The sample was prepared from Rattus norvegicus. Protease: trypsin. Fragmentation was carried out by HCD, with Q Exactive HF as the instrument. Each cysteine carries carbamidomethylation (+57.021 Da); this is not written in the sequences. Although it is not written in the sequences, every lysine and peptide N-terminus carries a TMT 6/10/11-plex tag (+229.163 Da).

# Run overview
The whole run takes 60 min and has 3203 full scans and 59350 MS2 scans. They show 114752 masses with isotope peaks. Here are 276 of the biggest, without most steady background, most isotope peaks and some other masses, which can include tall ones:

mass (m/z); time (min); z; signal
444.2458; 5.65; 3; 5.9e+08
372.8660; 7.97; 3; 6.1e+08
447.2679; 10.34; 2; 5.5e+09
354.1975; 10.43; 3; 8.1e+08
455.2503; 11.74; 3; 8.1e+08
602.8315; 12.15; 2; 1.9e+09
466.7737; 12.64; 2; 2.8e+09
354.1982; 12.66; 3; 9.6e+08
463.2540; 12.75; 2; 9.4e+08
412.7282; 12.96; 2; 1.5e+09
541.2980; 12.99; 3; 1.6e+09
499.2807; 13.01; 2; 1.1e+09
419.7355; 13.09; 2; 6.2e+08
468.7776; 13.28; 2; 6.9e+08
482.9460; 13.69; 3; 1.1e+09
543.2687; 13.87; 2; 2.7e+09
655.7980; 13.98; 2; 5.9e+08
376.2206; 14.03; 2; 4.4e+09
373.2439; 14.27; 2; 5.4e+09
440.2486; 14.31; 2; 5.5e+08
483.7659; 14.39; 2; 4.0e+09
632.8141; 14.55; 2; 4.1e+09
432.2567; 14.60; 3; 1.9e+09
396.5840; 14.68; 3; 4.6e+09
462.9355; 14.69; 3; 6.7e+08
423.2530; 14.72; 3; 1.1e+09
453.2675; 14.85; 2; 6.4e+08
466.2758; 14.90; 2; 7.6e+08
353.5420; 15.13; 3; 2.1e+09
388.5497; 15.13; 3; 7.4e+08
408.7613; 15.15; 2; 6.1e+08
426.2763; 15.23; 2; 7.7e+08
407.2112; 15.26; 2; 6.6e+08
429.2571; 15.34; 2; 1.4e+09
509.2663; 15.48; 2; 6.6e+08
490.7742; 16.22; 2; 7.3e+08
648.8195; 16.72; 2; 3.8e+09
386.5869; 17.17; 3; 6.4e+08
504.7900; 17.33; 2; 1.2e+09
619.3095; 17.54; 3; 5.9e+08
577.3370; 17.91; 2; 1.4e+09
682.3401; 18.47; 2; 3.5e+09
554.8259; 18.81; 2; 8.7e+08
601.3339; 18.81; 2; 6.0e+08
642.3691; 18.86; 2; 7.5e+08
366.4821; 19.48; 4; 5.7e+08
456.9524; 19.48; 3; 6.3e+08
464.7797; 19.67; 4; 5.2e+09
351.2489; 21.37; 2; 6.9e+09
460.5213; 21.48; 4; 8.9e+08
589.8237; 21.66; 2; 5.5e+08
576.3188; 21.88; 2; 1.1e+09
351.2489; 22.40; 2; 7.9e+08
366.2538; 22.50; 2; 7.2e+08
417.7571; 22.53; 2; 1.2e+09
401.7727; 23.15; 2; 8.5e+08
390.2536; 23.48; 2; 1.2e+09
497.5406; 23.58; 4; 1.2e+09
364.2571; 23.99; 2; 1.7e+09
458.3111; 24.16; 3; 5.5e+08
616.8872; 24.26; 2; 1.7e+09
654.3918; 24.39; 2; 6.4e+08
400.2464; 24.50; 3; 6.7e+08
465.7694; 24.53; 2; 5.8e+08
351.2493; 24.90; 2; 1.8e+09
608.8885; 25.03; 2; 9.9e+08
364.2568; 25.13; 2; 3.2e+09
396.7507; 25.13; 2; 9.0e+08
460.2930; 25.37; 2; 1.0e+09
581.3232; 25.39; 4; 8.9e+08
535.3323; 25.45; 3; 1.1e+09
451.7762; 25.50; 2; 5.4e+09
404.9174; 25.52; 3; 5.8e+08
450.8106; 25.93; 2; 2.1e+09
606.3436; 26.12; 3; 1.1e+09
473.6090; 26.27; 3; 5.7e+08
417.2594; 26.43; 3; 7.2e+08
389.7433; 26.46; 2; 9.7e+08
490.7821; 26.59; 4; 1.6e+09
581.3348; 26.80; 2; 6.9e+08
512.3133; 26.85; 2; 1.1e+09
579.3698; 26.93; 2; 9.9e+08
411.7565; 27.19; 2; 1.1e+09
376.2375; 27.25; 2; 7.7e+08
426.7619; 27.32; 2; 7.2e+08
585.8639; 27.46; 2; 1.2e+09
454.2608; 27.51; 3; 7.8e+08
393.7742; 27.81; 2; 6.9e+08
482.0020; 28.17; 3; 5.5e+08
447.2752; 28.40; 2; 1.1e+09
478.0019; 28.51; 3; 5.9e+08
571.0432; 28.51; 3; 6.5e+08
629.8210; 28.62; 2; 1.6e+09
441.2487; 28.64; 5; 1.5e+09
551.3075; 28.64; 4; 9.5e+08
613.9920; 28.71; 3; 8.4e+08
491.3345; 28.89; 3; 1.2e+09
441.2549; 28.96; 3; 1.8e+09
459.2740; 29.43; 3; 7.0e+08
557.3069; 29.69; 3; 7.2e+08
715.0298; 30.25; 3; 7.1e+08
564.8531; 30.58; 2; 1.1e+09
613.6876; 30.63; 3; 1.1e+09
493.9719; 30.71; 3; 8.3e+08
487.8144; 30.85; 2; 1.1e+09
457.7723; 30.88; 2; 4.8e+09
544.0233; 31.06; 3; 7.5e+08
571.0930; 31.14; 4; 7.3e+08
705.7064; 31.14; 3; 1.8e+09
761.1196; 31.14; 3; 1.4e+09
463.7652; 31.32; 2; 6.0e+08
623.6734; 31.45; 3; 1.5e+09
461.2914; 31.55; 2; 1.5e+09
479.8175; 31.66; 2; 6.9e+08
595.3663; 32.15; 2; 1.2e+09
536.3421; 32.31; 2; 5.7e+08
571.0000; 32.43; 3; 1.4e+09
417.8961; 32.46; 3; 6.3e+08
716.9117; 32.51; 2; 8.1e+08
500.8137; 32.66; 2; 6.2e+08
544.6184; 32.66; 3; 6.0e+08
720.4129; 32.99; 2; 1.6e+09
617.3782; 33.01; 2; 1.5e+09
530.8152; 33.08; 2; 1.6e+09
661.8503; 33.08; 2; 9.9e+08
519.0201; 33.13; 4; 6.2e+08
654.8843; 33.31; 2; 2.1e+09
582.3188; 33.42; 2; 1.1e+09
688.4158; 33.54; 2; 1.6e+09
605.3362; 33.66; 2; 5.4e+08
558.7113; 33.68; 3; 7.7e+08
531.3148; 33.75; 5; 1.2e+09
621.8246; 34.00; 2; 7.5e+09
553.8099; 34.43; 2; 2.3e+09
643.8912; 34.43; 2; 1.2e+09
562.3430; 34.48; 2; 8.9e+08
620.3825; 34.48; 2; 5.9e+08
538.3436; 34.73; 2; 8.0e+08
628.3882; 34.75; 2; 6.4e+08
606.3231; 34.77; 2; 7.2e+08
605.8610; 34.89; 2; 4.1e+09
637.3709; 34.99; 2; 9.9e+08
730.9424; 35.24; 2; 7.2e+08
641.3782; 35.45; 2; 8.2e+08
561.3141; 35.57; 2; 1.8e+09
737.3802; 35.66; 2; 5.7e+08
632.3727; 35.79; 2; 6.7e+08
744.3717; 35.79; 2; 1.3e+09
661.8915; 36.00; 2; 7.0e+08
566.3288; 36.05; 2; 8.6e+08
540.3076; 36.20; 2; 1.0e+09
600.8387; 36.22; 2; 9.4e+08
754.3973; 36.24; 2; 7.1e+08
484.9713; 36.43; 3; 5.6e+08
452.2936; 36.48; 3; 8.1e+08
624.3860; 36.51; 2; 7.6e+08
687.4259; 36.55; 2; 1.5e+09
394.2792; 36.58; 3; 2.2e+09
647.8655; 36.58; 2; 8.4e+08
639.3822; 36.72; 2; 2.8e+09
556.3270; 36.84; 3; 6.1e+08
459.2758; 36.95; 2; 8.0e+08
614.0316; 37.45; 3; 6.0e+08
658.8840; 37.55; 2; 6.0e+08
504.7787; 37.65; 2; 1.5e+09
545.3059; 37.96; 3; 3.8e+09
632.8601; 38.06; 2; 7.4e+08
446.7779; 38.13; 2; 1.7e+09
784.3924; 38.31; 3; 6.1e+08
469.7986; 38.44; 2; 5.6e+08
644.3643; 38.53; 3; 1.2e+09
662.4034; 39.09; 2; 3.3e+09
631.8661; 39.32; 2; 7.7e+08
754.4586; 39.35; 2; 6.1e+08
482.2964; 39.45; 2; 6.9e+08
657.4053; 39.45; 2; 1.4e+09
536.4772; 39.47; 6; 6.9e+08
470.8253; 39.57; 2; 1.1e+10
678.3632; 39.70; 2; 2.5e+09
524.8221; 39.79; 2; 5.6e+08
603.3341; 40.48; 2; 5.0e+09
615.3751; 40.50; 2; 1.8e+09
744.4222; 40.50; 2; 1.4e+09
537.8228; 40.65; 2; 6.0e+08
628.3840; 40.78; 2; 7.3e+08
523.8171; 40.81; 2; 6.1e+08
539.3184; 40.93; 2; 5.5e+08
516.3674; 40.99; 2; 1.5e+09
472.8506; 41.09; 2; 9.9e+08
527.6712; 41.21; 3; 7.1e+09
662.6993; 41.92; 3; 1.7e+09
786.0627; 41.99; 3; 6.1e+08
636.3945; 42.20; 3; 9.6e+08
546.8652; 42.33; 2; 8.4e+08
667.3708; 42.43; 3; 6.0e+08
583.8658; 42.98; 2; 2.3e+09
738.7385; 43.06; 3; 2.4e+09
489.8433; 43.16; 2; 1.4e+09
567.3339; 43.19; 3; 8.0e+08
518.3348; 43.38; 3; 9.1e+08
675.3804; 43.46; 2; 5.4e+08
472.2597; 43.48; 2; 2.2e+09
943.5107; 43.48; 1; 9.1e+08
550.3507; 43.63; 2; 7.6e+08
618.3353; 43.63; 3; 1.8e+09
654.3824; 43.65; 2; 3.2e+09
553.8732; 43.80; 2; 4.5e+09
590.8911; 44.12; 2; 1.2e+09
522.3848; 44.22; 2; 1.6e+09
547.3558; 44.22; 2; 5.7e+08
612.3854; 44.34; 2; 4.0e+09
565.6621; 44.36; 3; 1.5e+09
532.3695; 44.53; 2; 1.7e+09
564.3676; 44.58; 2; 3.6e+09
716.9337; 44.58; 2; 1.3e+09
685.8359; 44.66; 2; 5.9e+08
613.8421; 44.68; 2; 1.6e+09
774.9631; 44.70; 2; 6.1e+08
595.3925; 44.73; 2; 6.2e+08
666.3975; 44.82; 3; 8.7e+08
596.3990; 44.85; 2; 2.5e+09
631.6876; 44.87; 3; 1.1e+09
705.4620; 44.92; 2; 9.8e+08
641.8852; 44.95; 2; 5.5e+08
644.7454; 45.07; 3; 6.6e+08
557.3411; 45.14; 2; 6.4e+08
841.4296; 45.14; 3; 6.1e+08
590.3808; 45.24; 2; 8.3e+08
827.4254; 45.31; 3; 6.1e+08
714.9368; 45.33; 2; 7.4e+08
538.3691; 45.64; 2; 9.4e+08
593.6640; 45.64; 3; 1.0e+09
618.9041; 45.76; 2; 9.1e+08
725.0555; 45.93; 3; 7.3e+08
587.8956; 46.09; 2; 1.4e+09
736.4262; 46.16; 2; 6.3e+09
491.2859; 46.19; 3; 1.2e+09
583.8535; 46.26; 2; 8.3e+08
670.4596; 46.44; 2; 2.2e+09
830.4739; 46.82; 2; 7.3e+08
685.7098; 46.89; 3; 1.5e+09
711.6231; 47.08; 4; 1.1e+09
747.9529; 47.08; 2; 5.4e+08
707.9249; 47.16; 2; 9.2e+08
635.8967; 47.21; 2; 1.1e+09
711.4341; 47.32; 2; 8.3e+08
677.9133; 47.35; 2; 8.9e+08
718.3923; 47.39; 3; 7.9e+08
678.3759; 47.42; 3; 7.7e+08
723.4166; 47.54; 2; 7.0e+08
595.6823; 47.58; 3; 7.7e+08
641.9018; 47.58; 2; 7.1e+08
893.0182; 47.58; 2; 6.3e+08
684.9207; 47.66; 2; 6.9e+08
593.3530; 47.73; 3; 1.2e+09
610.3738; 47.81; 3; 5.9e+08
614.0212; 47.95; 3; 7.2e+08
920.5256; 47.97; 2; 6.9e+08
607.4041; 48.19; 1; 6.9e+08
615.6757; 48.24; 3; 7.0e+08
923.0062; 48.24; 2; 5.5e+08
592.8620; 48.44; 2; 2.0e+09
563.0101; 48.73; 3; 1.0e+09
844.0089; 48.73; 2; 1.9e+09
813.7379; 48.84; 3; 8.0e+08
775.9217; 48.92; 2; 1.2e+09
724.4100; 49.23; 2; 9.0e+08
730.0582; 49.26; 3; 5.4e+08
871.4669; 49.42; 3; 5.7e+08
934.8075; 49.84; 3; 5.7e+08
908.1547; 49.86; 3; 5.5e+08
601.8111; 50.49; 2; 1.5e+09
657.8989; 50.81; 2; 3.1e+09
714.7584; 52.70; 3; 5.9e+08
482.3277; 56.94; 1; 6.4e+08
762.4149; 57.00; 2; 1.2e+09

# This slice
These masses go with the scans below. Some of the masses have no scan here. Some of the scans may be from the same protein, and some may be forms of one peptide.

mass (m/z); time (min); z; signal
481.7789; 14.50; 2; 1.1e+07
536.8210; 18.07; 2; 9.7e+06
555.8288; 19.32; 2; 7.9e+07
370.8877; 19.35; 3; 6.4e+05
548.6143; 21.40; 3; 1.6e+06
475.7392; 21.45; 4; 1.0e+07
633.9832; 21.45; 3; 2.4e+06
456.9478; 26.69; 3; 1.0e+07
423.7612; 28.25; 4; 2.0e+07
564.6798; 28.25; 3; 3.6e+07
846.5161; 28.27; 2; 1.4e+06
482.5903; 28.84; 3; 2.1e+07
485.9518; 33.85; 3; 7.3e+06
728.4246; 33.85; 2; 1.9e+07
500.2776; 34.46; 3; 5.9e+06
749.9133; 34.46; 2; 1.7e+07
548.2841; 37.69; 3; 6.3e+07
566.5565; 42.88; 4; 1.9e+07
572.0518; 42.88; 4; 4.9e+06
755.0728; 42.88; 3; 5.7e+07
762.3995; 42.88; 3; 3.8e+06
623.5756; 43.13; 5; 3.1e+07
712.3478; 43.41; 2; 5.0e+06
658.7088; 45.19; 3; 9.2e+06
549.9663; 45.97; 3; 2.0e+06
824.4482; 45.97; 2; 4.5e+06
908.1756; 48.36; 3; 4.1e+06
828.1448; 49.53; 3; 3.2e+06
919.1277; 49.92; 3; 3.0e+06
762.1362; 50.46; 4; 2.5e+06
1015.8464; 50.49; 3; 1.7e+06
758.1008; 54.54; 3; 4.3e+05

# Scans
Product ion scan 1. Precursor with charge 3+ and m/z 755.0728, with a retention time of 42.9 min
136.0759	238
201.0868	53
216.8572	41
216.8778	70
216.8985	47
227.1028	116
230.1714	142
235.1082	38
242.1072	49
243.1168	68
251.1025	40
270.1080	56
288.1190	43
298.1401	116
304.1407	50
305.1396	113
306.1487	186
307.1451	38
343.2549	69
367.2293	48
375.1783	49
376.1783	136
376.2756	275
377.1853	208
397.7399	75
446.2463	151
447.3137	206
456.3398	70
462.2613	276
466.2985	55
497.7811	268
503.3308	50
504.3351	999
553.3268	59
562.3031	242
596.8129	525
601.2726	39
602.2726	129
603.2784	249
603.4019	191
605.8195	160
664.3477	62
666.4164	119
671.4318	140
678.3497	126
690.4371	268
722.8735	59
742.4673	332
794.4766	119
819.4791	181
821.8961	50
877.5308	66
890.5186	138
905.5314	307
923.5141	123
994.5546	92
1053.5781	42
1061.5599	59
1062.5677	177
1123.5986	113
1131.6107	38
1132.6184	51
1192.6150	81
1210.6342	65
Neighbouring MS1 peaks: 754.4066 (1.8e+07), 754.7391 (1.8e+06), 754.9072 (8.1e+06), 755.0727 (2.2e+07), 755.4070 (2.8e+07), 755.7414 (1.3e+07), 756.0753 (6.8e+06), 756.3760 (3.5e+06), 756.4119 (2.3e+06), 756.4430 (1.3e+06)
Identified fragments: 136.0759 (imm(Y)), 201.0868 (EA internal), 230.1714 (whole tag), 235.1082 (YA internal), 251.1025 (SY internal), 270.1080 (AES-H2O internal), 288.1190 (AES internal), 367.2293 (b1+), 376.2756 (y1+), 397.7399 (b5++), 447.3137 (y2+), 462.2613 (b6++), 466.2985 (b2+), 497.7811 (b7++), 504.3351 (y3+), 553.3268 (b3+), 562.3031 (b8++), 596.8129 (b9-H2O++), 603.4019 (y4+), 605.8195 (b9++), 666.4164 (b4+), 678.3497 (b10-H2O++), 690.4371 (y5+), 722.8735 (b11++), 794.4766 (b5+), 819.4791 (y6+), 821.8961 (b13-H2O++), 890.5186 (y7+), 923.5141 (b6+), 994.5546 (b7+), 1053.5781 (y8+), 1123.5986 (b8+), 1192.6150 (b9-H2O+), 1210.6342 (b9+)
Peptide: HVSIQEAESYAESVGAK, 0.99

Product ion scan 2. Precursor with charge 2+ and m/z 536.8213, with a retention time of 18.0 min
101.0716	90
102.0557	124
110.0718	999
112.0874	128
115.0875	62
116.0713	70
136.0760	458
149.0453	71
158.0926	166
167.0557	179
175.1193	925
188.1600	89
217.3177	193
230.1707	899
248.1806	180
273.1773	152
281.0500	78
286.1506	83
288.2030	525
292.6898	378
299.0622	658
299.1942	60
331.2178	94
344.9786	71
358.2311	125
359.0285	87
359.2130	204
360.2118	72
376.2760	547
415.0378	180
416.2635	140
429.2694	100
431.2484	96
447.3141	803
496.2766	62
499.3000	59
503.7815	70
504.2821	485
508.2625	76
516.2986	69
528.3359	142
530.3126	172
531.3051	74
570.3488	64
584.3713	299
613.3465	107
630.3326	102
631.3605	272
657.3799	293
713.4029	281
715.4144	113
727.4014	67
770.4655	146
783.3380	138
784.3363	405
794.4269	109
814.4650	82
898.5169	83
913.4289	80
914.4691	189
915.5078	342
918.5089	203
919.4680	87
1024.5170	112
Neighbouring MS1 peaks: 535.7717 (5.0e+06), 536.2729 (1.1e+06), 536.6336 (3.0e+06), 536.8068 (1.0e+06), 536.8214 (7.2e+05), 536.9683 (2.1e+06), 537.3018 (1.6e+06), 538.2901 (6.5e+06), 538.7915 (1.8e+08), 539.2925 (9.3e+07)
Identified fragments: 101.0716 (imm(Q)), 102.0557 (imm(E)), 112.0874 (imm(R-NH3)), 158.0926 (y1-NH3+), 175.1193 (y1+), 230.1707 (whole tag), 286.1506 (y2-NH3+), 358.2311 (b1+), 416.2635 (y3+), 429.2694 (b2+), 528.3359 (b3+), 657.3799 (b4+), 715.4144 (y6+), 770.4655 (b5+), 898.5169 (b6+)
Peptide: QAVELQR, 0.70

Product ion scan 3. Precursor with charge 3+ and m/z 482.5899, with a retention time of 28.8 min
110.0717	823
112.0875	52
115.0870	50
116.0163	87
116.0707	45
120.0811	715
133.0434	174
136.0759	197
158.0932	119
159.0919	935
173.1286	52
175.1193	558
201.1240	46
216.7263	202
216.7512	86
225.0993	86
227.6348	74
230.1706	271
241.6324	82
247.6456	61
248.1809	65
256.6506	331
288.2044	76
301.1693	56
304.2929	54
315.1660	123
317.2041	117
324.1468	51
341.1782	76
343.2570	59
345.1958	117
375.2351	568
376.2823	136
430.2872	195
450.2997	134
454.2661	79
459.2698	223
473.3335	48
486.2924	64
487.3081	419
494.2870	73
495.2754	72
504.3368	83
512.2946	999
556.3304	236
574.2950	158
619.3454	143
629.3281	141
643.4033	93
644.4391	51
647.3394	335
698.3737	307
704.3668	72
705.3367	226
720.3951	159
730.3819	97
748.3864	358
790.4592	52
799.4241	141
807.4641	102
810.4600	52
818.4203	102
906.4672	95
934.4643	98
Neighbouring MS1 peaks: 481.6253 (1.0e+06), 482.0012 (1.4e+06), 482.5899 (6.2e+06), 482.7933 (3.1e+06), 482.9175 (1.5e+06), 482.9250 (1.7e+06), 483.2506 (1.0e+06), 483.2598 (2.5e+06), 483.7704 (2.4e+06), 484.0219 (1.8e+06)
Identified fragments: 110.0717 (imm(H)), 112.0875 (imm(R-NH3)), 133.0434 (imm(C(cam))), 158.0932 (y1-NH3+), 159.0919 (imm(W)), 173.1286 (SL-CO internal), 175.1193 (y1+), 201.1240 (SL internal), 225.0993 (HS internal), 230.1706 (whole tag), 247.6456 (y4-H2O++), 256.6506 (y4++), 288.2044 (y2+), 317.2041 (b1+), 324.1468 (WH internal), 341.1782 (y5-NH3++), 375.2351 (y3+), 430.2872 (b2+), 487.3081 (b3+), 494.2870 (y4-H2O+), 512.2946 (y4+), 619.3454 (a4+), 629.3281 (b4-H2O+), 647.3394 (b4+), 698.3737 (y5+), 720.3951 (a5+), 730.3819 (b5-H2O+), 748.3864 (b5+), 799.4241 (y6+), 906.4672 (a6+), 934.4643 (b6+)
Peptide: SLGCTWHSLR, 0.99

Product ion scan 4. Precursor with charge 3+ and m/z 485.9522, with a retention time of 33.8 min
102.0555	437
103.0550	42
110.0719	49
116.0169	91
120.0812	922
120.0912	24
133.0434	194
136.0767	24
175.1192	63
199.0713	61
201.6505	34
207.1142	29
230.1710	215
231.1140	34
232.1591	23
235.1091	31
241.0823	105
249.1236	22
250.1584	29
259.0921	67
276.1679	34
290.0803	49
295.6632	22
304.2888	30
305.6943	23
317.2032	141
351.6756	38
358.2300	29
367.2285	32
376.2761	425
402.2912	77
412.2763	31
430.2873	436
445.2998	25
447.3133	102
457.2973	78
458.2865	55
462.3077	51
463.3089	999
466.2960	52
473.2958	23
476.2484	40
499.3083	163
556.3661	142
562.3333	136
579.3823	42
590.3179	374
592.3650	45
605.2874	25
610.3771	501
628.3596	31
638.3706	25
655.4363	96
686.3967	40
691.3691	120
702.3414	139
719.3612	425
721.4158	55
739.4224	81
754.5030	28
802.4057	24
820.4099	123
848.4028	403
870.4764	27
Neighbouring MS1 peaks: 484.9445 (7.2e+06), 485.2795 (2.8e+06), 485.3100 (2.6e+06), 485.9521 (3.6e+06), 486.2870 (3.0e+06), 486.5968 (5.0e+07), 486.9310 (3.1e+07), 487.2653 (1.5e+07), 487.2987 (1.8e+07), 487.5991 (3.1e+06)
Identified fragments: 102.0555 (imm(E)), 175.1192 (y1+), 230.1710 (whole tag), 276.1679 (y2+), 351.6756 (y6++), 457.2973 (b2+), 476.2484 (y4+), 556.3661 (b3+), 605.2874 (y5+), 655.4363 (b4+), 702.3414 (y6+), 754.5030 (b5+)
Peptide: VQVVVPEAETR, 0.90
Probably mixed in: SICEEFSK, charge 3, m/z 486.60; its peaks: 376.2761 (y1+), 430.2873 (b2+), 463.3089 (y2+), 590.3179 (b3+), 610.3771 (y3+), 719.3612 (b4+), 739.4224 (y4+), 848.4028 (b5+)

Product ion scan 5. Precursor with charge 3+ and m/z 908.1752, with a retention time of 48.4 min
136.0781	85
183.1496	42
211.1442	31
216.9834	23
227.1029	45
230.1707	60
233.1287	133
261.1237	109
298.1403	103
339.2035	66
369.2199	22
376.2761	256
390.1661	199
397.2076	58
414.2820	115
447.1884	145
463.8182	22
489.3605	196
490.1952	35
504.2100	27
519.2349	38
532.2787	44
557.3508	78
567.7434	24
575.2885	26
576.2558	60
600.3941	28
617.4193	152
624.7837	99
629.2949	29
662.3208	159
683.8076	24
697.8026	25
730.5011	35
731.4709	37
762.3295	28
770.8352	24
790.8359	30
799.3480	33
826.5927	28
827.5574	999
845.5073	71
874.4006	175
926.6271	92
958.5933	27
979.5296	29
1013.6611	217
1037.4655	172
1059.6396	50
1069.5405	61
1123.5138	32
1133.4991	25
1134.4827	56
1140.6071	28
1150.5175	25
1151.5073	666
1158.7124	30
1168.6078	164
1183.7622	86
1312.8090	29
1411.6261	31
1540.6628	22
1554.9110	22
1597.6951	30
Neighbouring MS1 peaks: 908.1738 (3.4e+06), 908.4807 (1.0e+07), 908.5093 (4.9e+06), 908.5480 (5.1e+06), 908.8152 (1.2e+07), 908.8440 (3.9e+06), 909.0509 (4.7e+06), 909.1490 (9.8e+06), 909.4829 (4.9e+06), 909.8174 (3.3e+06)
Identified fragments: 230.1707 (whole tag), 376.2761 (y1+), 489.3605 (y2+), 557.3508 (b3+), 600.3941 (y3-NH3+), 617.4193 (y3+), 731.4709 (y4+), 845.5073 (y5+), 958.5933 (y6+), 1059.6396 (y7+), 1069.5405 (b9+), 1140.6071 (a10+), 1158.7124 (y8+), 1168.6078 (b10+), 1554.9110 (y12+)
Peptide: VLN(+0.98)GPDGEGVPEAVVTLNNQIK, 0.95

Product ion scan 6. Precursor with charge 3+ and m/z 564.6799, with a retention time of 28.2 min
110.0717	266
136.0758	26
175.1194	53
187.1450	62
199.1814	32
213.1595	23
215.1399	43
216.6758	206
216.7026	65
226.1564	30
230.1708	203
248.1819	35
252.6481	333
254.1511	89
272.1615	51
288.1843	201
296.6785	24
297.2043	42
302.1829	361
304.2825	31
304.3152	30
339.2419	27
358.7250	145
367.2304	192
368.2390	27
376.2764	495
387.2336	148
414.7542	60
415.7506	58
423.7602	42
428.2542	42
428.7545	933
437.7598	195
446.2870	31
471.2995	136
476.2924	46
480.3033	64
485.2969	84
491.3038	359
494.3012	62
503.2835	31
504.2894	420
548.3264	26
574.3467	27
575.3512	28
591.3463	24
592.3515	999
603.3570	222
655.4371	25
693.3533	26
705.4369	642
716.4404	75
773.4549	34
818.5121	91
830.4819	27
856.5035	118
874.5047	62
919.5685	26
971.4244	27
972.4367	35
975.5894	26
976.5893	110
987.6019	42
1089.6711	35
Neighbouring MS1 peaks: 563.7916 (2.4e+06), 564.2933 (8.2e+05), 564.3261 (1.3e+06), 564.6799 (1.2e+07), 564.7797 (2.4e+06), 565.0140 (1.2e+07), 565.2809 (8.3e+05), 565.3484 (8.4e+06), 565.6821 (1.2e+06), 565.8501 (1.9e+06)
Identified fragments: 110.0717 (imm(H)), 187.1450 (TI-CO internal), 213.1595 (VL internal), 215.1399 (TI internal), 230.1708 (whole tag), 252.6481 (b2++), 254.1511 (LGT-H2O internal), 272.1615 (LGT internal), 296.6785 (y3++), 302.1829 (b3++), 358.7250 (b4++), 367.2304 (b1+), 376.2764 (y1+), 387.2336 (b5++), 428.7545 (b6-H2O++), 437.7598 (b6++), 476.2924 (a2+), 485.2969 (b7-H2O++), 491.3038 (y2+), 494.3012 (b7++), 504.2894 (b2+), 574.3467 (y3-H2O+), 592.3515 (y3+), 603.3570 (b3+), 705.4369 (y4+), 716.4404 (b4+), 818.5121 (y5+), 856.5035 (b6-H2O+), 874.5047 (b6+), 919.5685 (y6+), 976.5893 (y7+), 987.6019 (b7+), 1089.6711 (y8+)
Peptide: HHVLGTIITDK, 0.99

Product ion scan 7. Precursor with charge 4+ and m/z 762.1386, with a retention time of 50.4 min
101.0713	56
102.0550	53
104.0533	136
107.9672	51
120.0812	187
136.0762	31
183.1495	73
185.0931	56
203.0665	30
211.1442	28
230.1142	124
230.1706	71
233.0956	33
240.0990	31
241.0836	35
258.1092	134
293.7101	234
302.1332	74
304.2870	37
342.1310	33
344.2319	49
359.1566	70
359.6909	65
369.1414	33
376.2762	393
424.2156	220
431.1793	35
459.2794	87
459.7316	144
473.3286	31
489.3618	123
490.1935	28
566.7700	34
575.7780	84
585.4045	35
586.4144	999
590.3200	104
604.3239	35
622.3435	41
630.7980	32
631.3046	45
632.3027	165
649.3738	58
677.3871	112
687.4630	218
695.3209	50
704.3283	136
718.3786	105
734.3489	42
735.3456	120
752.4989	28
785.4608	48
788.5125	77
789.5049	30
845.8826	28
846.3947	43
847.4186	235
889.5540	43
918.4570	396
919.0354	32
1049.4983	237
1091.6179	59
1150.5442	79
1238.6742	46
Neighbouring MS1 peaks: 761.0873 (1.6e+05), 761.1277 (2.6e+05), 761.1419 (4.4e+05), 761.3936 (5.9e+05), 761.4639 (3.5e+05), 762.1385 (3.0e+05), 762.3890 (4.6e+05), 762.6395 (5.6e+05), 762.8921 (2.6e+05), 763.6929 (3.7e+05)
Identified fragments: 101.0713 (imm(Q)), 102.0550 (imm(E)), 104.0533 (imm(M)), 120.0812 (imm(F)), 183.1495 (PI-CO internal), 203.0665 (SD internal), 211.1442 (PI internal), 230.1142 (TQ internal), 230.1706 (whole tag), 233.0956 (MT internal), 240.0990 (QE-H2O internal), 258.1092 (QE internal), 293.7101 (y3++), 302.1332 (VSD internal), 344.2319 (y4++), 359.1566 (TQE internal), 376.2762 (y1+), 431.1793 (EVSD internal), 459.2794 (b2+), 489.3618 (y2+), 586.4144 (y3+), 590.3200 (b3+), 687.4630 (y4+), 718.3786 (b4+), 788.5125 (y5+), 847.4186 (b5+), 889.5540 (y6+), 918.4570 (b6+), 1049.4983 (b7+), 1091.6179 (y8+), 1150.5442 (b8+), 1238.6742 (y9+)
Peptide: TQMQEAMTQEVSDVFSDTTTPIK, 0.99

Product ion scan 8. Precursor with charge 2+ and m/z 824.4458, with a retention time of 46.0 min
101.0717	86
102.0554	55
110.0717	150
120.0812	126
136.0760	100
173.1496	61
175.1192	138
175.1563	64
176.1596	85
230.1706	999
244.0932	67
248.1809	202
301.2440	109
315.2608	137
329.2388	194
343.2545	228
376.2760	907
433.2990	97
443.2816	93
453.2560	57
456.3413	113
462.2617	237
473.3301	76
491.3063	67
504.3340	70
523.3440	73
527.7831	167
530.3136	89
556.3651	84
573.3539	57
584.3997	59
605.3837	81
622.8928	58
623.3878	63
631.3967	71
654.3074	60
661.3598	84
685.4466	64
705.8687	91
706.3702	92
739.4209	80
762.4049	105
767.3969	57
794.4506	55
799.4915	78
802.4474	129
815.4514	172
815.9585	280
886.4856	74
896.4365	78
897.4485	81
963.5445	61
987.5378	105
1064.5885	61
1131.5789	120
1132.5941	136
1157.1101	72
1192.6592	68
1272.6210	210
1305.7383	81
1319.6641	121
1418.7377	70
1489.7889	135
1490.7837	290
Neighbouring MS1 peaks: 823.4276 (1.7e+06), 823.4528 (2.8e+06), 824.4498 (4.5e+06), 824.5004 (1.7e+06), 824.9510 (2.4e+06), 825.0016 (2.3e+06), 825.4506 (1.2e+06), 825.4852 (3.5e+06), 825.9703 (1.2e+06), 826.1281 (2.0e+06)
Identified fragments: 120.0812 (imm(F)), 230.1706 (whole tag), 301.2440 (a1+), 329.2388 (b1+), 376.2760 (y1+), 443.2816 (b2+), 491.3063 (y2+), 530.3136 (b3+), 661.3598 (b4+), 739.4209 (y4+), 762.4049 (b5+), 815.4514 (parent-H2O++), 815.9585 (parent-H2O++ M+1), 886.4856 (y5+), 987.5378 (y6+), 1272.6210 (b9+), 1319.6641 (y9+)
Peptide: VNSMTFTFDK, 0.99

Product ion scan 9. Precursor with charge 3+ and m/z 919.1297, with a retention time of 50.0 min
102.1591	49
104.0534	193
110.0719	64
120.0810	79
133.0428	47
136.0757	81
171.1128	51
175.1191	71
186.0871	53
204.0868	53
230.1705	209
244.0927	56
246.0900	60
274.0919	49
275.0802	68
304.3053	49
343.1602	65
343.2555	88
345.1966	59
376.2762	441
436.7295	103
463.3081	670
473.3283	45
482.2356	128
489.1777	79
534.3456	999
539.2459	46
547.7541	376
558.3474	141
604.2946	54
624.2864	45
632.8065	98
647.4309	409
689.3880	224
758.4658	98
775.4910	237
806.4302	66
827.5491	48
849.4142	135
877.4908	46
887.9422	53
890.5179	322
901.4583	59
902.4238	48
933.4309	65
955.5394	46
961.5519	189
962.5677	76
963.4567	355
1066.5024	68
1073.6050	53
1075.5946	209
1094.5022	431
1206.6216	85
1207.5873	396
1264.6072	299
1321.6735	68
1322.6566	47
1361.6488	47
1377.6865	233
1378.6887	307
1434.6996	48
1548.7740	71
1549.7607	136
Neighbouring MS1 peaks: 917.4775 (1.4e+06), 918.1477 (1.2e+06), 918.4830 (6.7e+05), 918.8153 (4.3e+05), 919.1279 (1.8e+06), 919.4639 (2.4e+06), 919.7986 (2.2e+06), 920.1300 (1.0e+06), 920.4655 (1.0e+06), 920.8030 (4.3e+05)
Identified fragments: 104.0534 (imm(M)), 133.0428 (imm(C(cam))), 171.1128 (LG internal), 186.0871 (NA internal), 230.1705 (whole tag), 244.0927 (DQ internal), 246.0900 (NM internal), 275.0802 (CN internal), 343.1602 (GLGD internal), 343.2555 (b1+), 376.2762 (y1+), 463.3081 (y2+), 534.3456 (y3+), 558.3474 (b3+), 647.4309 (y4+), 689.3880 (b4+), 758.4658 (y5-NH3+), 775.4910 (y5+), 849.4142 (b5+), 890.5179 (y6+), 961.5519 (y7+), 963.4567 (b6+), 1066.5024 (a7+), 1075.5946 (y8+), 1094.5022 (b7+), 1206.6216 (y9+), 1207.5873 (b8+), 1264.6072 (b9+), 1321.6735 (y10+), 1361.6488 (y11-NH3+), 1377.6865 (b10+), 1378.6887 (y11+), 1434.6996 (b11+), 1548.7740 (y13+), 1549.7607 (b12+)
Peptide: ISQMCNMLGLGDMNADQLASK, 0.99

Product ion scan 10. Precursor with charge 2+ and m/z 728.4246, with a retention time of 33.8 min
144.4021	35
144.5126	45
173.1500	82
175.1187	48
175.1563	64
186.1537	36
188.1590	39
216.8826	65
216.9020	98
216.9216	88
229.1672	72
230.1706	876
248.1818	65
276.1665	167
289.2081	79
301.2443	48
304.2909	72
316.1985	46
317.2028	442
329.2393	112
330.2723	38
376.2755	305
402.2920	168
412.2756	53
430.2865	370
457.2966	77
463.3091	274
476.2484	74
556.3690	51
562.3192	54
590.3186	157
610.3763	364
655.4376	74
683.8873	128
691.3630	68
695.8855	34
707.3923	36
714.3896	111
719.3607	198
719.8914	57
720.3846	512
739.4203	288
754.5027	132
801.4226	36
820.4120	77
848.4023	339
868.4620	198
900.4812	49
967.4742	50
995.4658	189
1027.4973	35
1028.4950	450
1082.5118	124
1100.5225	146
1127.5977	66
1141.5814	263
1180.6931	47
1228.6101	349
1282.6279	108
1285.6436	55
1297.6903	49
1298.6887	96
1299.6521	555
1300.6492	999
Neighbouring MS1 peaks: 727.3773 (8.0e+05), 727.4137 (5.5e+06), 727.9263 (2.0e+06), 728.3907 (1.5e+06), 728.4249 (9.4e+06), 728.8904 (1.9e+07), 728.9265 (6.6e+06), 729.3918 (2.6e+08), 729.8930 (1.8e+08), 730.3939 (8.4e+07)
The same neutral mass as scan 4, in a different charge state and at about the same time. Recurring here: that scan's b2+, b3+, b4+, b5+, y1+, y2+ and y4+.
Identified fragments: 175.1187 (y1+), 230.1706 (whole tag), 276.1665 (y2+), 301.2443 (a1+), 329.2393 (b1+), 457.2966 (b2+), 476.2484 (y4+), 556.3690 (b3+), 655.4376 (b4+), 754.5027 (b5+), 801.4226 (y7+), 900.4812 (y8+), 1127.5977 (y10+), 1180.6931 (b9+)
Peptide: VQVVVPEAETR, 0.90
Probably mixed in: SICEEFSK, charge 2, m/z 729.39; its peaks: 376.2755 (y1+), 430.2865 (b2+), 463.3091 (y2+), 590.3186 (b3+), 610.3763 (y3+), 719.3607 (b4+), 739.4203 (y4+), 848.4023 (b5+), 868.4620 (y5+), 1028.4950 (y6+), 1082.5118 (b7+), 1141.5814 (y7+)

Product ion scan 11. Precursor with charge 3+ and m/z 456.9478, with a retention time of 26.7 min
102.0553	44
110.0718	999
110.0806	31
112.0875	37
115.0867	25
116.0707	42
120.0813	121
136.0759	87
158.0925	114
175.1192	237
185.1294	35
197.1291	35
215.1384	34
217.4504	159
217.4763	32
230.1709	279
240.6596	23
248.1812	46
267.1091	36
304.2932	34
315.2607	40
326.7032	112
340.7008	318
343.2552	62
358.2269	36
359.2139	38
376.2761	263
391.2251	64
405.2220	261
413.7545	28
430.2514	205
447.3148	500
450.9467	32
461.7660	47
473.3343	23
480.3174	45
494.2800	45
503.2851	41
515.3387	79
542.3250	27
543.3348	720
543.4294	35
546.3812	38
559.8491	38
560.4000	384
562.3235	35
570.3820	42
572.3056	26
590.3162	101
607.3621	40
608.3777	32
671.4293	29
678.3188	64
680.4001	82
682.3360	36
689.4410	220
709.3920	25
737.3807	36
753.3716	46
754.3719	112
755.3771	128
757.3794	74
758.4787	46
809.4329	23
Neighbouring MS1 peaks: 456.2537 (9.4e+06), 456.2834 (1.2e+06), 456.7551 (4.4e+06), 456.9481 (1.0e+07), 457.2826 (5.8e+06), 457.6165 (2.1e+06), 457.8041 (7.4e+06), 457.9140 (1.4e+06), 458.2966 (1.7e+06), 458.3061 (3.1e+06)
Identified fragments: 102.0553 (imm(E)), 110.0718 (imm(H)), 185.1294 (AL internal), 230.1709 (whole tag), 267.1091 (HE internal), 340.7008 (b4++), 359.2139 (b1+), 376.2761 (y1+), 405.2220 (b5++), 413.7545 (y5++), 430.2514 (b2+), 447.3148 (y2+), 450.9467 (parent-H2O+++), 461.7660 (b6++), 515.3387 (a3+), 543.3348 (b3+), 560.4000 (y3+), 671.4293 (y4-H2O+), 680.4001 (b4+), 689.4410 (y4+), 809.4329 (b5+)
Peptide: EALHELAK, 0.99

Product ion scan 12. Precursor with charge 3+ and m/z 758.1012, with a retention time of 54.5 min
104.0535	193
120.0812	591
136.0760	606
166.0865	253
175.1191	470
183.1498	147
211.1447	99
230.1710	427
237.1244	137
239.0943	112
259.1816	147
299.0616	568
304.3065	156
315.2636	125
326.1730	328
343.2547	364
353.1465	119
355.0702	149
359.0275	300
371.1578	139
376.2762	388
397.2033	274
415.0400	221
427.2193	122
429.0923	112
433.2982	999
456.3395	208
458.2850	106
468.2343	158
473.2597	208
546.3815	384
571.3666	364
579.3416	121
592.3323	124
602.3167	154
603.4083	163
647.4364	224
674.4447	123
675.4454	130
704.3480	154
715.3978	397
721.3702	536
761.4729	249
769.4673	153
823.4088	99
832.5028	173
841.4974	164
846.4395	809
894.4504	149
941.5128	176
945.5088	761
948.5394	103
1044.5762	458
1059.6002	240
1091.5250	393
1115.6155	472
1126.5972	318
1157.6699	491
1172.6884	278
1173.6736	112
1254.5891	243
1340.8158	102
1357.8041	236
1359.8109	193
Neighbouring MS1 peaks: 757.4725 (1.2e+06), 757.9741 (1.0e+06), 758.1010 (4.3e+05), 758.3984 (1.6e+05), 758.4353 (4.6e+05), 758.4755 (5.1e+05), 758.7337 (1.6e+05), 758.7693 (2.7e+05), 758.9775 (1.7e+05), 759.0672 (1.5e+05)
Identified fragments: 104.0535 (imm(M)), 230.1710 (whole tag), 326.1730 (PLD internal), 376.2762 (y1+), 433.2982 (y2+), 546.3815 (y3+), 579.3416 (y9++), 602.3167 (b3+), 647.4364 (y4+), 715.3978 (b4+), 761.4729 (y5+), 832.5028 (y6+), 846.4395 (b5+), 945.5088 (b6+), 1044.5762 (b7+), 1115.6155 (b8+), 1157.6699 (y9+)
Peptide: WADLMVVAPLDANTLGK, 0.99

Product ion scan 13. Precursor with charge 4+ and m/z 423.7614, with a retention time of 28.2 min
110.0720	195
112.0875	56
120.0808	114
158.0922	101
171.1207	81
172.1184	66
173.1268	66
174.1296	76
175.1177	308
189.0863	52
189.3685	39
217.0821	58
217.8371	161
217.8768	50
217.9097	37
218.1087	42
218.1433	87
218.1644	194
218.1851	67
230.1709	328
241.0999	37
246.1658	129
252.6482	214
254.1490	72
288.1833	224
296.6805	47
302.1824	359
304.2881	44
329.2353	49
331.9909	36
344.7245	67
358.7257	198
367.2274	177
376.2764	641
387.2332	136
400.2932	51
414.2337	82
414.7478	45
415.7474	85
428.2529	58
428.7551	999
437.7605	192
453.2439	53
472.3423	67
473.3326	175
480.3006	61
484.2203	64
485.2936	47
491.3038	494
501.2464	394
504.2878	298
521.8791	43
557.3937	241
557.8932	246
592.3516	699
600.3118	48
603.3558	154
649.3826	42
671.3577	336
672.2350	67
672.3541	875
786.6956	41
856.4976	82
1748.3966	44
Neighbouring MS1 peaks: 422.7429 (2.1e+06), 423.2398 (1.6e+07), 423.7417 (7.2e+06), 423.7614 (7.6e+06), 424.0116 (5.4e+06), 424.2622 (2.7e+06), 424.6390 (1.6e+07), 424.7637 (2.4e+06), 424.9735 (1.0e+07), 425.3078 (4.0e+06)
Same neutral mass as scan 6, at another charge and at about the same time. Recurring here: that scan's b3++, b4++, b5++, b6++, y1+, y2+, y3+ and y3++.
Identified fragments: 110.0720 (imm(H)), 189.0863 (TD-CO internal), 217.0821 (TD internal), 230.1709 (whole tag), 252.6482 (b2++), 296.6805 (y3++), 302.1824 (b3++), 358.7257 (b4++), 367.2274 (b1+), 376.2764 (y1+), 387.2332 (b5++), 428.7551 (b6-H2O++), 437.7605 (b6++), 485.2936 (b7-H2O++), 491.3038 (y2+), 504.2878 (b2+), 592.3516 (y3+), 603.3558 (b3+), 856.4976 (b6-H2O+)
Peptide: HHVLGTIITDK, 0.99

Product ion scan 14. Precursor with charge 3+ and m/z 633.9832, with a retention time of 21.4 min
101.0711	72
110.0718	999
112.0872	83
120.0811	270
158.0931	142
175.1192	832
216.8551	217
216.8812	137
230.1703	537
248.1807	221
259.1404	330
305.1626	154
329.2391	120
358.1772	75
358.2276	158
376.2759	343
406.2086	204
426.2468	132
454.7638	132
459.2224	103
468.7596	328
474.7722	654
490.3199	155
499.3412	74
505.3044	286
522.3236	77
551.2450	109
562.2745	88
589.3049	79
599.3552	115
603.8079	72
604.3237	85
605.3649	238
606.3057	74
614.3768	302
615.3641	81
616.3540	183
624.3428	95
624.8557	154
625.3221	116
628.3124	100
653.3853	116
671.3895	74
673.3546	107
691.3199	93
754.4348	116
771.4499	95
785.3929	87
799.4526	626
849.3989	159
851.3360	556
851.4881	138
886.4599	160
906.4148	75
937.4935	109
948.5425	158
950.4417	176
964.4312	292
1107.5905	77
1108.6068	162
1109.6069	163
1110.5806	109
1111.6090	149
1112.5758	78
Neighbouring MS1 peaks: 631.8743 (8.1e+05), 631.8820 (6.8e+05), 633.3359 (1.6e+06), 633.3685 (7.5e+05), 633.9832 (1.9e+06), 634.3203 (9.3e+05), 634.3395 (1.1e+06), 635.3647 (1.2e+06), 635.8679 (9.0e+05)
Identified fragments: 101.0711 (imm(Q)), 110.0718 (imm(H)), 112.0872 (imm(R-NH3)), 158.0931 (y1-NH3+), 175.1192 (y1+), 230.1703 (whole tag), 329.2391 (b1+), 468.7596 (b7++), 499.3412 (b3+), 551.2450 (y8++), 562.2745 (y4+), 614.3768 (b4+), 628.3124 (parent-NH3+++), 653.3853 (b5-H2O+), 671.3895 (b5+), 691.3199 (y5+), 799.4526 (b6+), 851.3360 (y6+), 964.4312 (y7+)
Peptide: VAVDGQHICEYSHR, 0.99

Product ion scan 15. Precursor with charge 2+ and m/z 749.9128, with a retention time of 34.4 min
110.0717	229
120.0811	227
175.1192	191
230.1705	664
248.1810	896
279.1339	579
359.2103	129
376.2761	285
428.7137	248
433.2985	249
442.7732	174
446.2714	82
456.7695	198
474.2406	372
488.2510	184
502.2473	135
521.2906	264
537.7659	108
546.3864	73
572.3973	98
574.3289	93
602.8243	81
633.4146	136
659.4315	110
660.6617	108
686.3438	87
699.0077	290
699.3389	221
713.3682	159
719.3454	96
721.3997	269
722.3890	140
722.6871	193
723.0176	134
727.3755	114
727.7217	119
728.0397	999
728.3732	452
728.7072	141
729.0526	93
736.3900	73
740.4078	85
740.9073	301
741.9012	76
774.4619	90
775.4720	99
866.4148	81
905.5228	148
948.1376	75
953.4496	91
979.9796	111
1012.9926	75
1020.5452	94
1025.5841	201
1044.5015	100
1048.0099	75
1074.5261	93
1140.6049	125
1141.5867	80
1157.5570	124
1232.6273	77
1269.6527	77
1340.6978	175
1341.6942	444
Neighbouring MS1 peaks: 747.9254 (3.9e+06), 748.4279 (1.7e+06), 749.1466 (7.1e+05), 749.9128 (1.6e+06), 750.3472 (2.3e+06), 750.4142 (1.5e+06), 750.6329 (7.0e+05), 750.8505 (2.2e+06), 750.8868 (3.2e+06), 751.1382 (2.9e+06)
Identified fragments: 120.0811 (imm(F)), 230.1705 (whole tag), 359.2103 (b1+), 376.2761 (y1+), 433.2985 (y2+), 474.2406 (b2+), 546.3864 (y3+), 633.4146 (y4+), 719.3454 (b5+), 740.9073 (parent-H2O++), 866.4148 (b6+), 953.4496 (b7+), 1025.5841 (y8+), 1140.6049 (y9+)
Peptide: EDSGTFSLGK, 0.99

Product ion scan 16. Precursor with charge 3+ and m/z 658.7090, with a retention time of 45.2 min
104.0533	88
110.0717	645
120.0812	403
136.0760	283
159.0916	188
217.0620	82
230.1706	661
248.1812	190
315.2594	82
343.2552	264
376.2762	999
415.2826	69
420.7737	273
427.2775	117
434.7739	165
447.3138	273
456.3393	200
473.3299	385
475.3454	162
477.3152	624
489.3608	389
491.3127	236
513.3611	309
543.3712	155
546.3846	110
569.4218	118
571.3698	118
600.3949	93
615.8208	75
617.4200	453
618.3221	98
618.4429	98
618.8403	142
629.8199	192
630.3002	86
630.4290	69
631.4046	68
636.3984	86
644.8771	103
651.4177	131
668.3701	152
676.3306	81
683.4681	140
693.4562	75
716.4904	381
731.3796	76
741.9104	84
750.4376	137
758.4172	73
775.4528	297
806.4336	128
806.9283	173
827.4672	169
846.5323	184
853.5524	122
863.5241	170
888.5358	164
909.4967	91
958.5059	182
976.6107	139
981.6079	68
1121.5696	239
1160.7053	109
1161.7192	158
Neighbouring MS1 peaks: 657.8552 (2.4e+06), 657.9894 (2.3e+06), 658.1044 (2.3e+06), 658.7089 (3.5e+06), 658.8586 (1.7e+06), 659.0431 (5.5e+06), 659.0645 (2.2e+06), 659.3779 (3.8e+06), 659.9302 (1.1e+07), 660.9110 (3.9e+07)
Identified fragments: 104.0533 (imm(M)), 110.0717 (imm(H)), 136.0760 (imm(Y)), 230.1706 (whole tag), 376.2762 (y1+), 427.2775 (y5++), 489.3608 (y2+), 513.3611 (b3+), 600.3949 (y3-NH3+), 617.4200 (y3+), 629.8199 (b9++), 716.4904 (y4+), 731.3796 (y10++), 827.4672 (b6+), 853.5524 (y5+), 958.5059 (b7+), 1121.5696 (b8+)
Peptide: GLLPGCMYHVQLK, 0.98

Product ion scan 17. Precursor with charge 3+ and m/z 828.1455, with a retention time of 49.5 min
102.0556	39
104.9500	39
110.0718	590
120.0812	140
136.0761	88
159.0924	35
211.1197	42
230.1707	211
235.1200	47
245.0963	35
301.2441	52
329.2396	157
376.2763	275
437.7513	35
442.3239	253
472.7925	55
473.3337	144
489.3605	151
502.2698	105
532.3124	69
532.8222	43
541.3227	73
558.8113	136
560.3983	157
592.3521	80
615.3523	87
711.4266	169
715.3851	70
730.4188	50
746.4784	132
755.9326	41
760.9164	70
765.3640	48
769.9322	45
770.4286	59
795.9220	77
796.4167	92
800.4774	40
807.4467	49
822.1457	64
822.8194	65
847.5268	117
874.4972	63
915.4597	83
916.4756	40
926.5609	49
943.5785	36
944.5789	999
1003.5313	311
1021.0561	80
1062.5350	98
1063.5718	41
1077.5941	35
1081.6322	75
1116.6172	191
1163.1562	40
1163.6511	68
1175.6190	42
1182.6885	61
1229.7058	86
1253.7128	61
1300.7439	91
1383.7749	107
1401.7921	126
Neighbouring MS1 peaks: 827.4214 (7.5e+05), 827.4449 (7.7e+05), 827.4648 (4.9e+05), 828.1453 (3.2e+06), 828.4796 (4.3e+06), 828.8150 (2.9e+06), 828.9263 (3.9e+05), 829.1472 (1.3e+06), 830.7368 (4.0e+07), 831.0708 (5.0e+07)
Identified fragments: 102.0556 (imm(E)), 110.0718 (imm(H)), 136.0761 (imm(Y)), 159.0924 (imm(W)), 230.1707 (whole tag), 235.1200 (HP internal), 301.2441 (a1+), 329.2396 (b1+), 376.2763 (y1+), 442.3239 (b2+), 472.7925 (y6++), 489.3605 (y2+), 532.3124 (y7-H2O++), 541.3227 (y7++), 560.3983 (y3+), 711.4266 (b5+), 746.4784 (y4+), 760.9164 (b12-H2O++), 769.9322 (b12++), 770.4286 (b12++ M+1), 822.1457 (parent-H2O+++), 847.5268 (y5+), 874.4972 (b6+), 926.5609 (y6-H2O+), 944.5789 (y6+), 1003.5313 (b7+), 1021.0561 (y16++), 1077.5941 (y17++), 1081.6322 (y7+), 1116.6172 (b8+), 1182.6885 (y8+), 1229.7058 (b9+), 1253.7128 (y9+), 1300.7439 (b10+), 1383.7749 (b11-H2O+), 1401.7921 (b11+)
Peptide: VLPGDYEILATHPTWALK, 0.99

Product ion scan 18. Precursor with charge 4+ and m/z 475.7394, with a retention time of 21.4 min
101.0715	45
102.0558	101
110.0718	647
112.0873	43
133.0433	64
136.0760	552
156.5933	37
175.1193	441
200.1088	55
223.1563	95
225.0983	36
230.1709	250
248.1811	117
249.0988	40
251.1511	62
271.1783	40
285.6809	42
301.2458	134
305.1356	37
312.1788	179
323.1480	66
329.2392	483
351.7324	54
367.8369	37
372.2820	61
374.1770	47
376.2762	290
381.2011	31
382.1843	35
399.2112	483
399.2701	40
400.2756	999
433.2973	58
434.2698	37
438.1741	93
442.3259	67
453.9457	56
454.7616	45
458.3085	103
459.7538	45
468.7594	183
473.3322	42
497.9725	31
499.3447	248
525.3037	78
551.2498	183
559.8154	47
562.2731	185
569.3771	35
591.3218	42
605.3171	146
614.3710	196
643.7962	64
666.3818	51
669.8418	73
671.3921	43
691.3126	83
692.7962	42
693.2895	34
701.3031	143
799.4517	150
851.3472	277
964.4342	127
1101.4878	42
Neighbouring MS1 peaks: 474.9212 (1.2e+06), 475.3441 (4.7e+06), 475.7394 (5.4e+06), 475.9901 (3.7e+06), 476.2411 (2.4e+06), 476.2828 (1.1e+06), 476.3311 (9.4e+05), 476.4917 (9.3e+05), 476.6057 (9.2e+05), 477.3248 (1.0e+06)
Same neutral mass as scan 14, at another charge and at about the same time. The peaks in common include scan 14's b6+, b7++, y1+, y4+, y5+, y6+, y7+ and y8++.
Identified fragments: 101.0715 (imm(Q)), 102.0558 (imm(E)), 110.0718 (imm(H)), 112.0873 (imm(R-NH3)), 133.0433 (imm(C(cam))), 136.0760 (imm(Y)), 156.5933 (y2++), 175.1193 (y1+), 200.1088 (y3++), 223.1563 (HI-CO internal), 225.0983 (SH internal), 230.1709 (whole tag), 251.1511 (HI internal), 301.2458 (a1+), 312.1788 (y2+), 323.1480 (GQH internal), 329.2392 (b1+), 367.8369 (y8+++), 372.2820 (a2+), 381.2011 (y3-H2O+), 382.1843 (y3-NH3+), 399.2112 (y3+), 400.2756 (b2+), 438.1741 (DGQH internal), 459.7538 (b7-H2O++), 468.7594 (b7++), 499.3447 (b3+), 525.3037 (b8++), 551.2498 (y8++), 562.2731 (y4+), 605.3171 (b9++), 614.3710 (b4+), 643.7962 (y10++), 669.8418 (b10++), 671.3921 (b5+), 691.3126 (y5+), 692.7962 (y11-NH3++), 701.3031 (y11++), 799.4517 (b6+), 851.3472 (y6+), 964.4342 (y7+), 1101.4878 (y8+)
Peptide: VAVDGQHICEYSHR, 0.99

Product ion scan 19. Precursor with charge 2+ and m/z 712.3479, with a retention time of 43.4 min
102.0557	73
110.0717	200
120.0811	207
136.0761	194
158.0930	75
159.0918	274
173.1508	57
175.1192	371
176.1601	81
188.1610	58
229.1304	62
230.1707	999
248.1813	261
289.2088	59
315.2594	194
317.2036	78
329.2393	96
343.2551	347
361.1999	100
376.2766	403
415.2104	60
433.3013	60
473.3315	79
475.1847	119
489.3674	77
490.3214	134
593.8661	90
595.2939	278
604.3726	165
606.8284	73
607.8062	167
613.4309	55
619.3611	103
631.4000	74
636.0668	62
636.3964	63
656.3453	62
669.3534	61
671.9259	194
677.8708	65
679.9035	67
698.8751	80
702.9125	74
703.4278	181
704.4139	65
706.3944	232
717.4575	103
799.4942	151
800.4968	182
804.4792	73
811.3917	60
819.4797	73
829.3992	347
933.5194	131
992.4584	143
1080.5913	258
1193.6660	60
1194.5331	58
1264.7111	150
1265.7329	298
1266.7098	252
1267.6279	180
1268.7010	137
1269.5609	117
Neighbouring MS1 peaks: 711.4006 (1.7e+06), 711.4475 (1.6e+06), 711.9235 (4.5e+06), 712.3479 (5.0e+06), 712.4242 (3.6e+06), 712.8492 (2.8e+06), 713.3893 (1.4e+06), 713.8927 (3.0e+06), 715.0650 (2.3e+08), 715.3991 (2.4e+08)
Identified fragments: 120.0811 (imm(F)), 136.0761 (imm(Y)), 158.0930 (y1-NH3+), 159.0918 (imm(W)), 175.1192 (y1+), 229.1304 (y2-NH3+), 230.1707 (whole tag), 289.2088 (a1+), 317.2036 (b1+), 595.2939 (b3+), 811.3917 (b5-H2O+), 829.3992 (b5+), 992.4584 (b6+)
Peptide: SYDFSYWAR, 0.98

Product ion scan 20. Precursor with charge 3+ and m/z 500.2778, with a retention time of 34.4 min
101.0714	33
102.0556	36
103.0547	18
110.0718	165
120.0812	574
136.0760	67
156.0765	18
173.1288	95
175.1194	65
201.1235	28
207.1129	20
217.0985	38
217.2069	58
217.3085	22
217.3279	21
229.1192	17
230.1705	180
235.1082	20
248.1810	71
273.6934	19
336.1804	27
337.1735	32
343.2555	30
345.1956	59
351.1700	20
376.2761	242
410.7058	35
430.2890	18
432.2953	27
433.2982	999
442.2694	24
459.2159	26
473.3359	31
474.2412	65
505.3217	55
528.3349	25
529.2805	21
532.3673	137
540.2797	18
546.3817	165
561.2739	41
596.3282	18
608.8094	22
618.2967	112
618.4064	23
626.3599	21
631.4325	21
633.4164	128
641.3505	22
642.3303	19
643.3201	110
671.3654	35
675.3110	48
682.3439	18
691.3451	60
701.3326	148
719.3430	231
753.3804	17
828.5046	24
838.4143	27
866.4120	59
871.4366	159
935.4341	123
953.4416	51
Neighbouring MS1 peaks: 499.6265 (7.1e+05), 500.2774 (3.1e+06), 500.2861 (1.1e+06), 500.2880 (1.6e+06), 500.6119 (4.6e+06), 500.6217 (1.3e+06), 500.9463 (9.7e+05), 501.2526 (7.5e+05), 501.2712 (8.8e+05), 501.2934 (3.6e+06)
The same neutral mass as scan 15, in a different charge state and at about the same time. Shared peaks include scan 15's b2+, b5+, b6+, b7+, y1+, y2+, y3+ and y4+.
Identified fragments: 102.0556 (imm(E)), 120.0812 (imm(F)), 173.1288 (SL-CO internal), 201.1235 (SL internal), 207.1129 (FS-CO internal), 217.0985 (FS-H2O internal), 230.1705 (whole tag), 235.1082 (FS internal), 273.6934 (y3++), 376.2761 (y1+), 433.2982 (y2+), 474.2412 (b2+), 546.3817 (y3+), 561.2739 (b3+), 618.2967 (b4+), 633.4164 (y4+), 691.3451 (a5+), 701.3326 (b5-H2O+), 719.3430 (b5+), 838.4143 (a6+), 866.4120 (b6+), 935.4341 (b7-H2O+), 953.4416 (b7+)
Peptide: EDSGTFSLGK, 0.98

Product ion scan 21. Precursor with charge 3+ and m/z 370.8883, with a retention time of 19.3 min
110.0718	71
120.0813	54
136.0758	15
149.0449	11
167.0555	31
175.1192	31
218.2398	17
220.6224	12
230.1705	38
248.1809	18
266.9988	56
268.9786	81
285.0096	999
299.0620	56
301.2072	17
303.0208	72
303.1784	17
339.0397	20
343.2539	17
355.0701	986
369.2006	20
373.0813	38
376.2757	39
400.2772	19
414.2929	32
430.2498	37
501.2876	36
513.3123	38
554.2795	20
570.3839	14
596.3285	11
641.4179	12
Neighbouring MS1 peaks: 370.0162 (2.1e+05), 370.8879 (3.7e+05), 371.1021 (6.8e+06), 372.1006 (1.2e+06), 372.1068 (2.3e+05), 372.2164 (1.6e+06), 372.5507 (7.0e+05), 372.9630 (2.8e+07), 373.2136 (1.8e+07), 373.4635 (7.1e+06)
Identified fragments: 175.1192 (y1+), 230.1705 (whole tag), 301.2072 (b1+), 303.1784 (y2+), 430.2498 (b2+), 501.2876 (b3+), 513.3123 (y4+)
Peptide: AEAPPLQR, 0.90

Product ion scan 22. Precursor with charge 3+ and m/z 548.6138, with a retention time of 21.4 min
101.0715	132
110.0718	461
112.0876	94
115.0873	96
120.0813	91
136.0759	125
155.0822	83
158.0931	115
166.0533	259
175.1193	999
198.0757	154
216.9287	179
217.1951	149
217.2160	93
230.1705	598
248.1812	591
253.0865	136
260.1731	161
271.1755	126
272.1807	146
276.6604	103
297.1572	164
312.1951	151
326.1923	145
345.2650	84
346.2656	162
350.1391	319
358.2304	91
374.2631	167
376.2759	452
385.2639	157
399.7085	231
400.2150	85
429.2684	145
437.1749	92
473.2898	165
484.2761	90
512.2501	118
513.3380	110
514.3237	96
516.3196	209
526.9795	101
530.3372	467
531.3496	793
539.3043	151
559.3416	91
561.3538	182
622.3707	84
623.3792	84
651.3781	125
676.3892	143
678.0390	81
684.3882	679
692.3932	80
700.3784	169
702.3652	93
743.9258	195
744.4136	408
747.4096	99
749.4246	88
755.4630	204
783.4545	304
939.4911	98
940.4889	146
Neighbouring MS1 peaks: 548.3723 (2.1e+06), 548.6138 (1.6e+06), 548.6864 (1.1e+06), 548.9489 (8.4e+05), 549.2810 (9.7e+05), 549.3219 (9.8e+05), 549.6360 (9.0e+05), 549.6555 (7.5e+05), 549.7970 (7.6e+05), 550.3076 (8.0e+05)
Identified fragments: 101.0715 (imm(Q)), 166.0533 (y1+), 230.1705 (whole tag), 253.0865 (y2+), 350.1391 (y3+), 358.2304 (b1+), 429.2684 (b2+), 437.1749 (y4+), 684.3882 (b5+), 755.4630 (a6+), 783.4545 (b6+)
Peptide: QATPGVPAQQSPSM(+15.99), 0.99

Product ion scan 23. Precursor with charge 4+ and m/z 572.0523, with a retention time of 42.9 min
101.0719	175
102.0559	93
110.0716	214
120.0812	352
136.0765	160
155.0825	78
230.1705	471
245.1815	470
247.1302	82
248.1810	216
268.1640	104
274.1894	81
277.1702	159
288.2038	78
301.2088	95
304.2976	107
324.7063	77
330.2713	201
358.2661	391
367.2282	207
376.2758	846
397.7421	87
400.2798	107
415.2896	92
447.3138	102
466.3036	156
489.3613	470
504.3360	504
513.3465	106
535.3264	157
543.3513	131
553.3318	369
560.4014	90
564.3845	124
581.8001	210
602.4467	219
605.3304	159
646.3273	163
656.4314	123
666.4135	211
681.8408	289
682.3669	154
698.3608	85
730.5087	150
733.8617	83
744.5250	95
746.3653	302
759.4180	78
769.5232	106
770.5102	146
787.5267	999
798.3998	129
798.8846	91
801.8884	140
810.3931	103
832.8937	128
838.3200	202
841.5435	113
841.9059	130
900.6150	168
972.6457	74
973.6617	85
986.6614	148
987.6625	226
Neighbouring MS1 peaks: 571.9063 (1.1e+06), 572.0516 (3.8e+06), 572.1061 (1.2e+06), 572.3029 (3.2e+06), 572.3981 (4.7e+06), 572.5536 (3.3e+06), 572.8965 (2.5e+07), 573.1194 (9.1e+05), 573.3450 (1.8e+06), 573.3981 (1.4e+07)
Relative to scan 1, the neutral mass is about 21.98 Da heavier. Recurring here: scan 1's b1+, b2+, b3+, b4+, b5++, y1+, y2+ and y3+. Moved by the same mass, divided by the ion's charge: that scan's b11++ to 733.8617.
Identified fragments: 101.0719 (imm(Q)), 102.0559 (imm(E)), 110.0716 (imm(H)), 136.0765 (imm(Y)), 230.1705 (whole tag), 268.1640 (b3-H2O++), 277.1702 (b3++), 324.7063 (b4-H2O++), 358.2661 (y1-H2O+), 367.2282 (b1+), 376.2758 (y1+), 397.7421 (b5++), 447.3138 (y2+), 466.3036 (b2+), 504.3360 (y3+), 535.3264 (b3-H2O+), 553.3318 (b3+), 646.3273 (y10++), 666.4135 (b4+), 681.8408 (y11++), 733.8617 (b11++), 746.3653 (y12++), 801.8884 (y13-NH3++), 810.3931 (y13++), 832.8937 (b13-H2O++), 841.9059 (b13++)
Peptide: HVSIQEAESYAESVGAK with a sodium ion in place of a proton (+21.982 Da) (unlocalised), 0.90

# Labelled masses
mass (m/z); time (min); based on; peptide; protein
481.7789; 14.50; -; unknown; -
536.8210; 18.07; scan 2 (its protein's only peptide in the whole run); QAVELQR (uncertain); Wdr26, if the peptide is right (rests on one peptide)
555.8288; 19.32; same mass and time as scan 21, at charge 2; AEAPPLQR; Prkra
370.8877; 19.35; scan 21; AEAPPLQR; Prkra
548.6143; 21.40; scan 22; QATPGVPAQQSPSM(+15.99); Kdm1a
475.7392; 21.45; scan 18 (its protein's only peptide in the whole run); VAVDGQHICEYSHR; Lgals5 (rests on one peptide)
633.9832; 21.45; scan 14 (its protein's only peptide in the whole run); VAVDGQHICEYSHR; Lgals5 (rests on one peptide)
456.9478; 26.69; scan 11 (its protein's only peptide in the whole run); EALHELAK; Ecel1 (rests on one peptide)
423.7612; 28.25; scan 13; HHVLGTIITDK; Nomo1
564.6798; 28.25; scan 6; HHVLGTIITDK; Nomo1
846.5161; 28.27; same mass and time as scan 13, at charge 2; HHVLGTIITDK; Nomo1
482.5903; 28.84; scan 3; SLGCTWHSLR; Prkra
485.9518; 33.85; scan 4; VQVVVPEAETR; Nomo1
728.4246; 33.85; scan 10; VQVVVPEAETR; Nomo1
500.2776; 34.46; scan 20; EDSGTFSLGK; Prkra
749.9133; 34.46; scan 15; EDSGTFSLGK; Prkra
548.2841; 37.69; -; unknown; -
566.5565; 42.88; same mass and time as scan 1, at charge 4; HVSIQEAESYAESVGAK; Rab21
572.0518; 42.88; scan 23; HVSIQEAESYAESVGAK plus a sodium ion in place of a proton (+21.982 Da), site not determined; Rab21
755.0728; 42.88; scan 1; HVSIQEAESYAESVGAK; Rab21
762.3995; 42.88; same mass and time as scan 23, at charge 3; HVSIQEAESYAESVGAK plus a sodium ion in place of a proton (+21.982 Da), site not determined; Rab21
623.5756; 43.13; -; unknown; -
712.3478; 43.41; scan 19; SYDFSYWAR; Nomo1
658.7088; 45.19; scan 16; GLLPGCMYHVQLK; Nomo1
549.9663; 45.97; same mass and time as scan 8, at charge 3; VNSMTFTFDK; Nomo1
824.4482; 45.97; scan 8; VNSMTFTFDK; Nomo1
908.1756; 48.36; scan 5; VLN(+0.98)GPDGEGVPEAVVTLNNQIK; Nomo1
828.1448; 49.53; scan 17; VLPGDYEILATHPTWALK; Nomo1
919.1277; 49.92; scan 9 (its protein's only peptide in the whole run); ISQMCNMLGLGDMNADQLASK; Get3 (rests on one peptide)
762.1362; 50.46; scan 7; TQMQEAMTQEVSDVFSDTTTPIK; Vcl
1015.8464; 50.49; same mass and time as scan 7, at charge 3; TQMQEAMTQEVSDVFSDTTTPIK; Vcl
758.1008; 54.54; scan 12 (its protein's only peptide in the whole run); WADLMVVAPLDANTLGK; Ppcdc (rests on one peptide)

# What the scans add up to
- Scans 3, 15, 20 and 21: 3 peptides of Interferon-inducible double-stranded RNA-dependent protein kinase activator A (Prkra, Q4V8C7). These scans cover residues 8-25 and 210-219 of its 313 residues.
- Scans 4, 5, 6, 8, 10, 13, 16, 17 and 19: 7 peptides of Nodal modulator 1 (Nomo1, D3ZSA9). These scans cover residues 168-185, 327-348, 456-466, 532-541, 658-668, 742-750 and 999-1011 of its 1230 residues.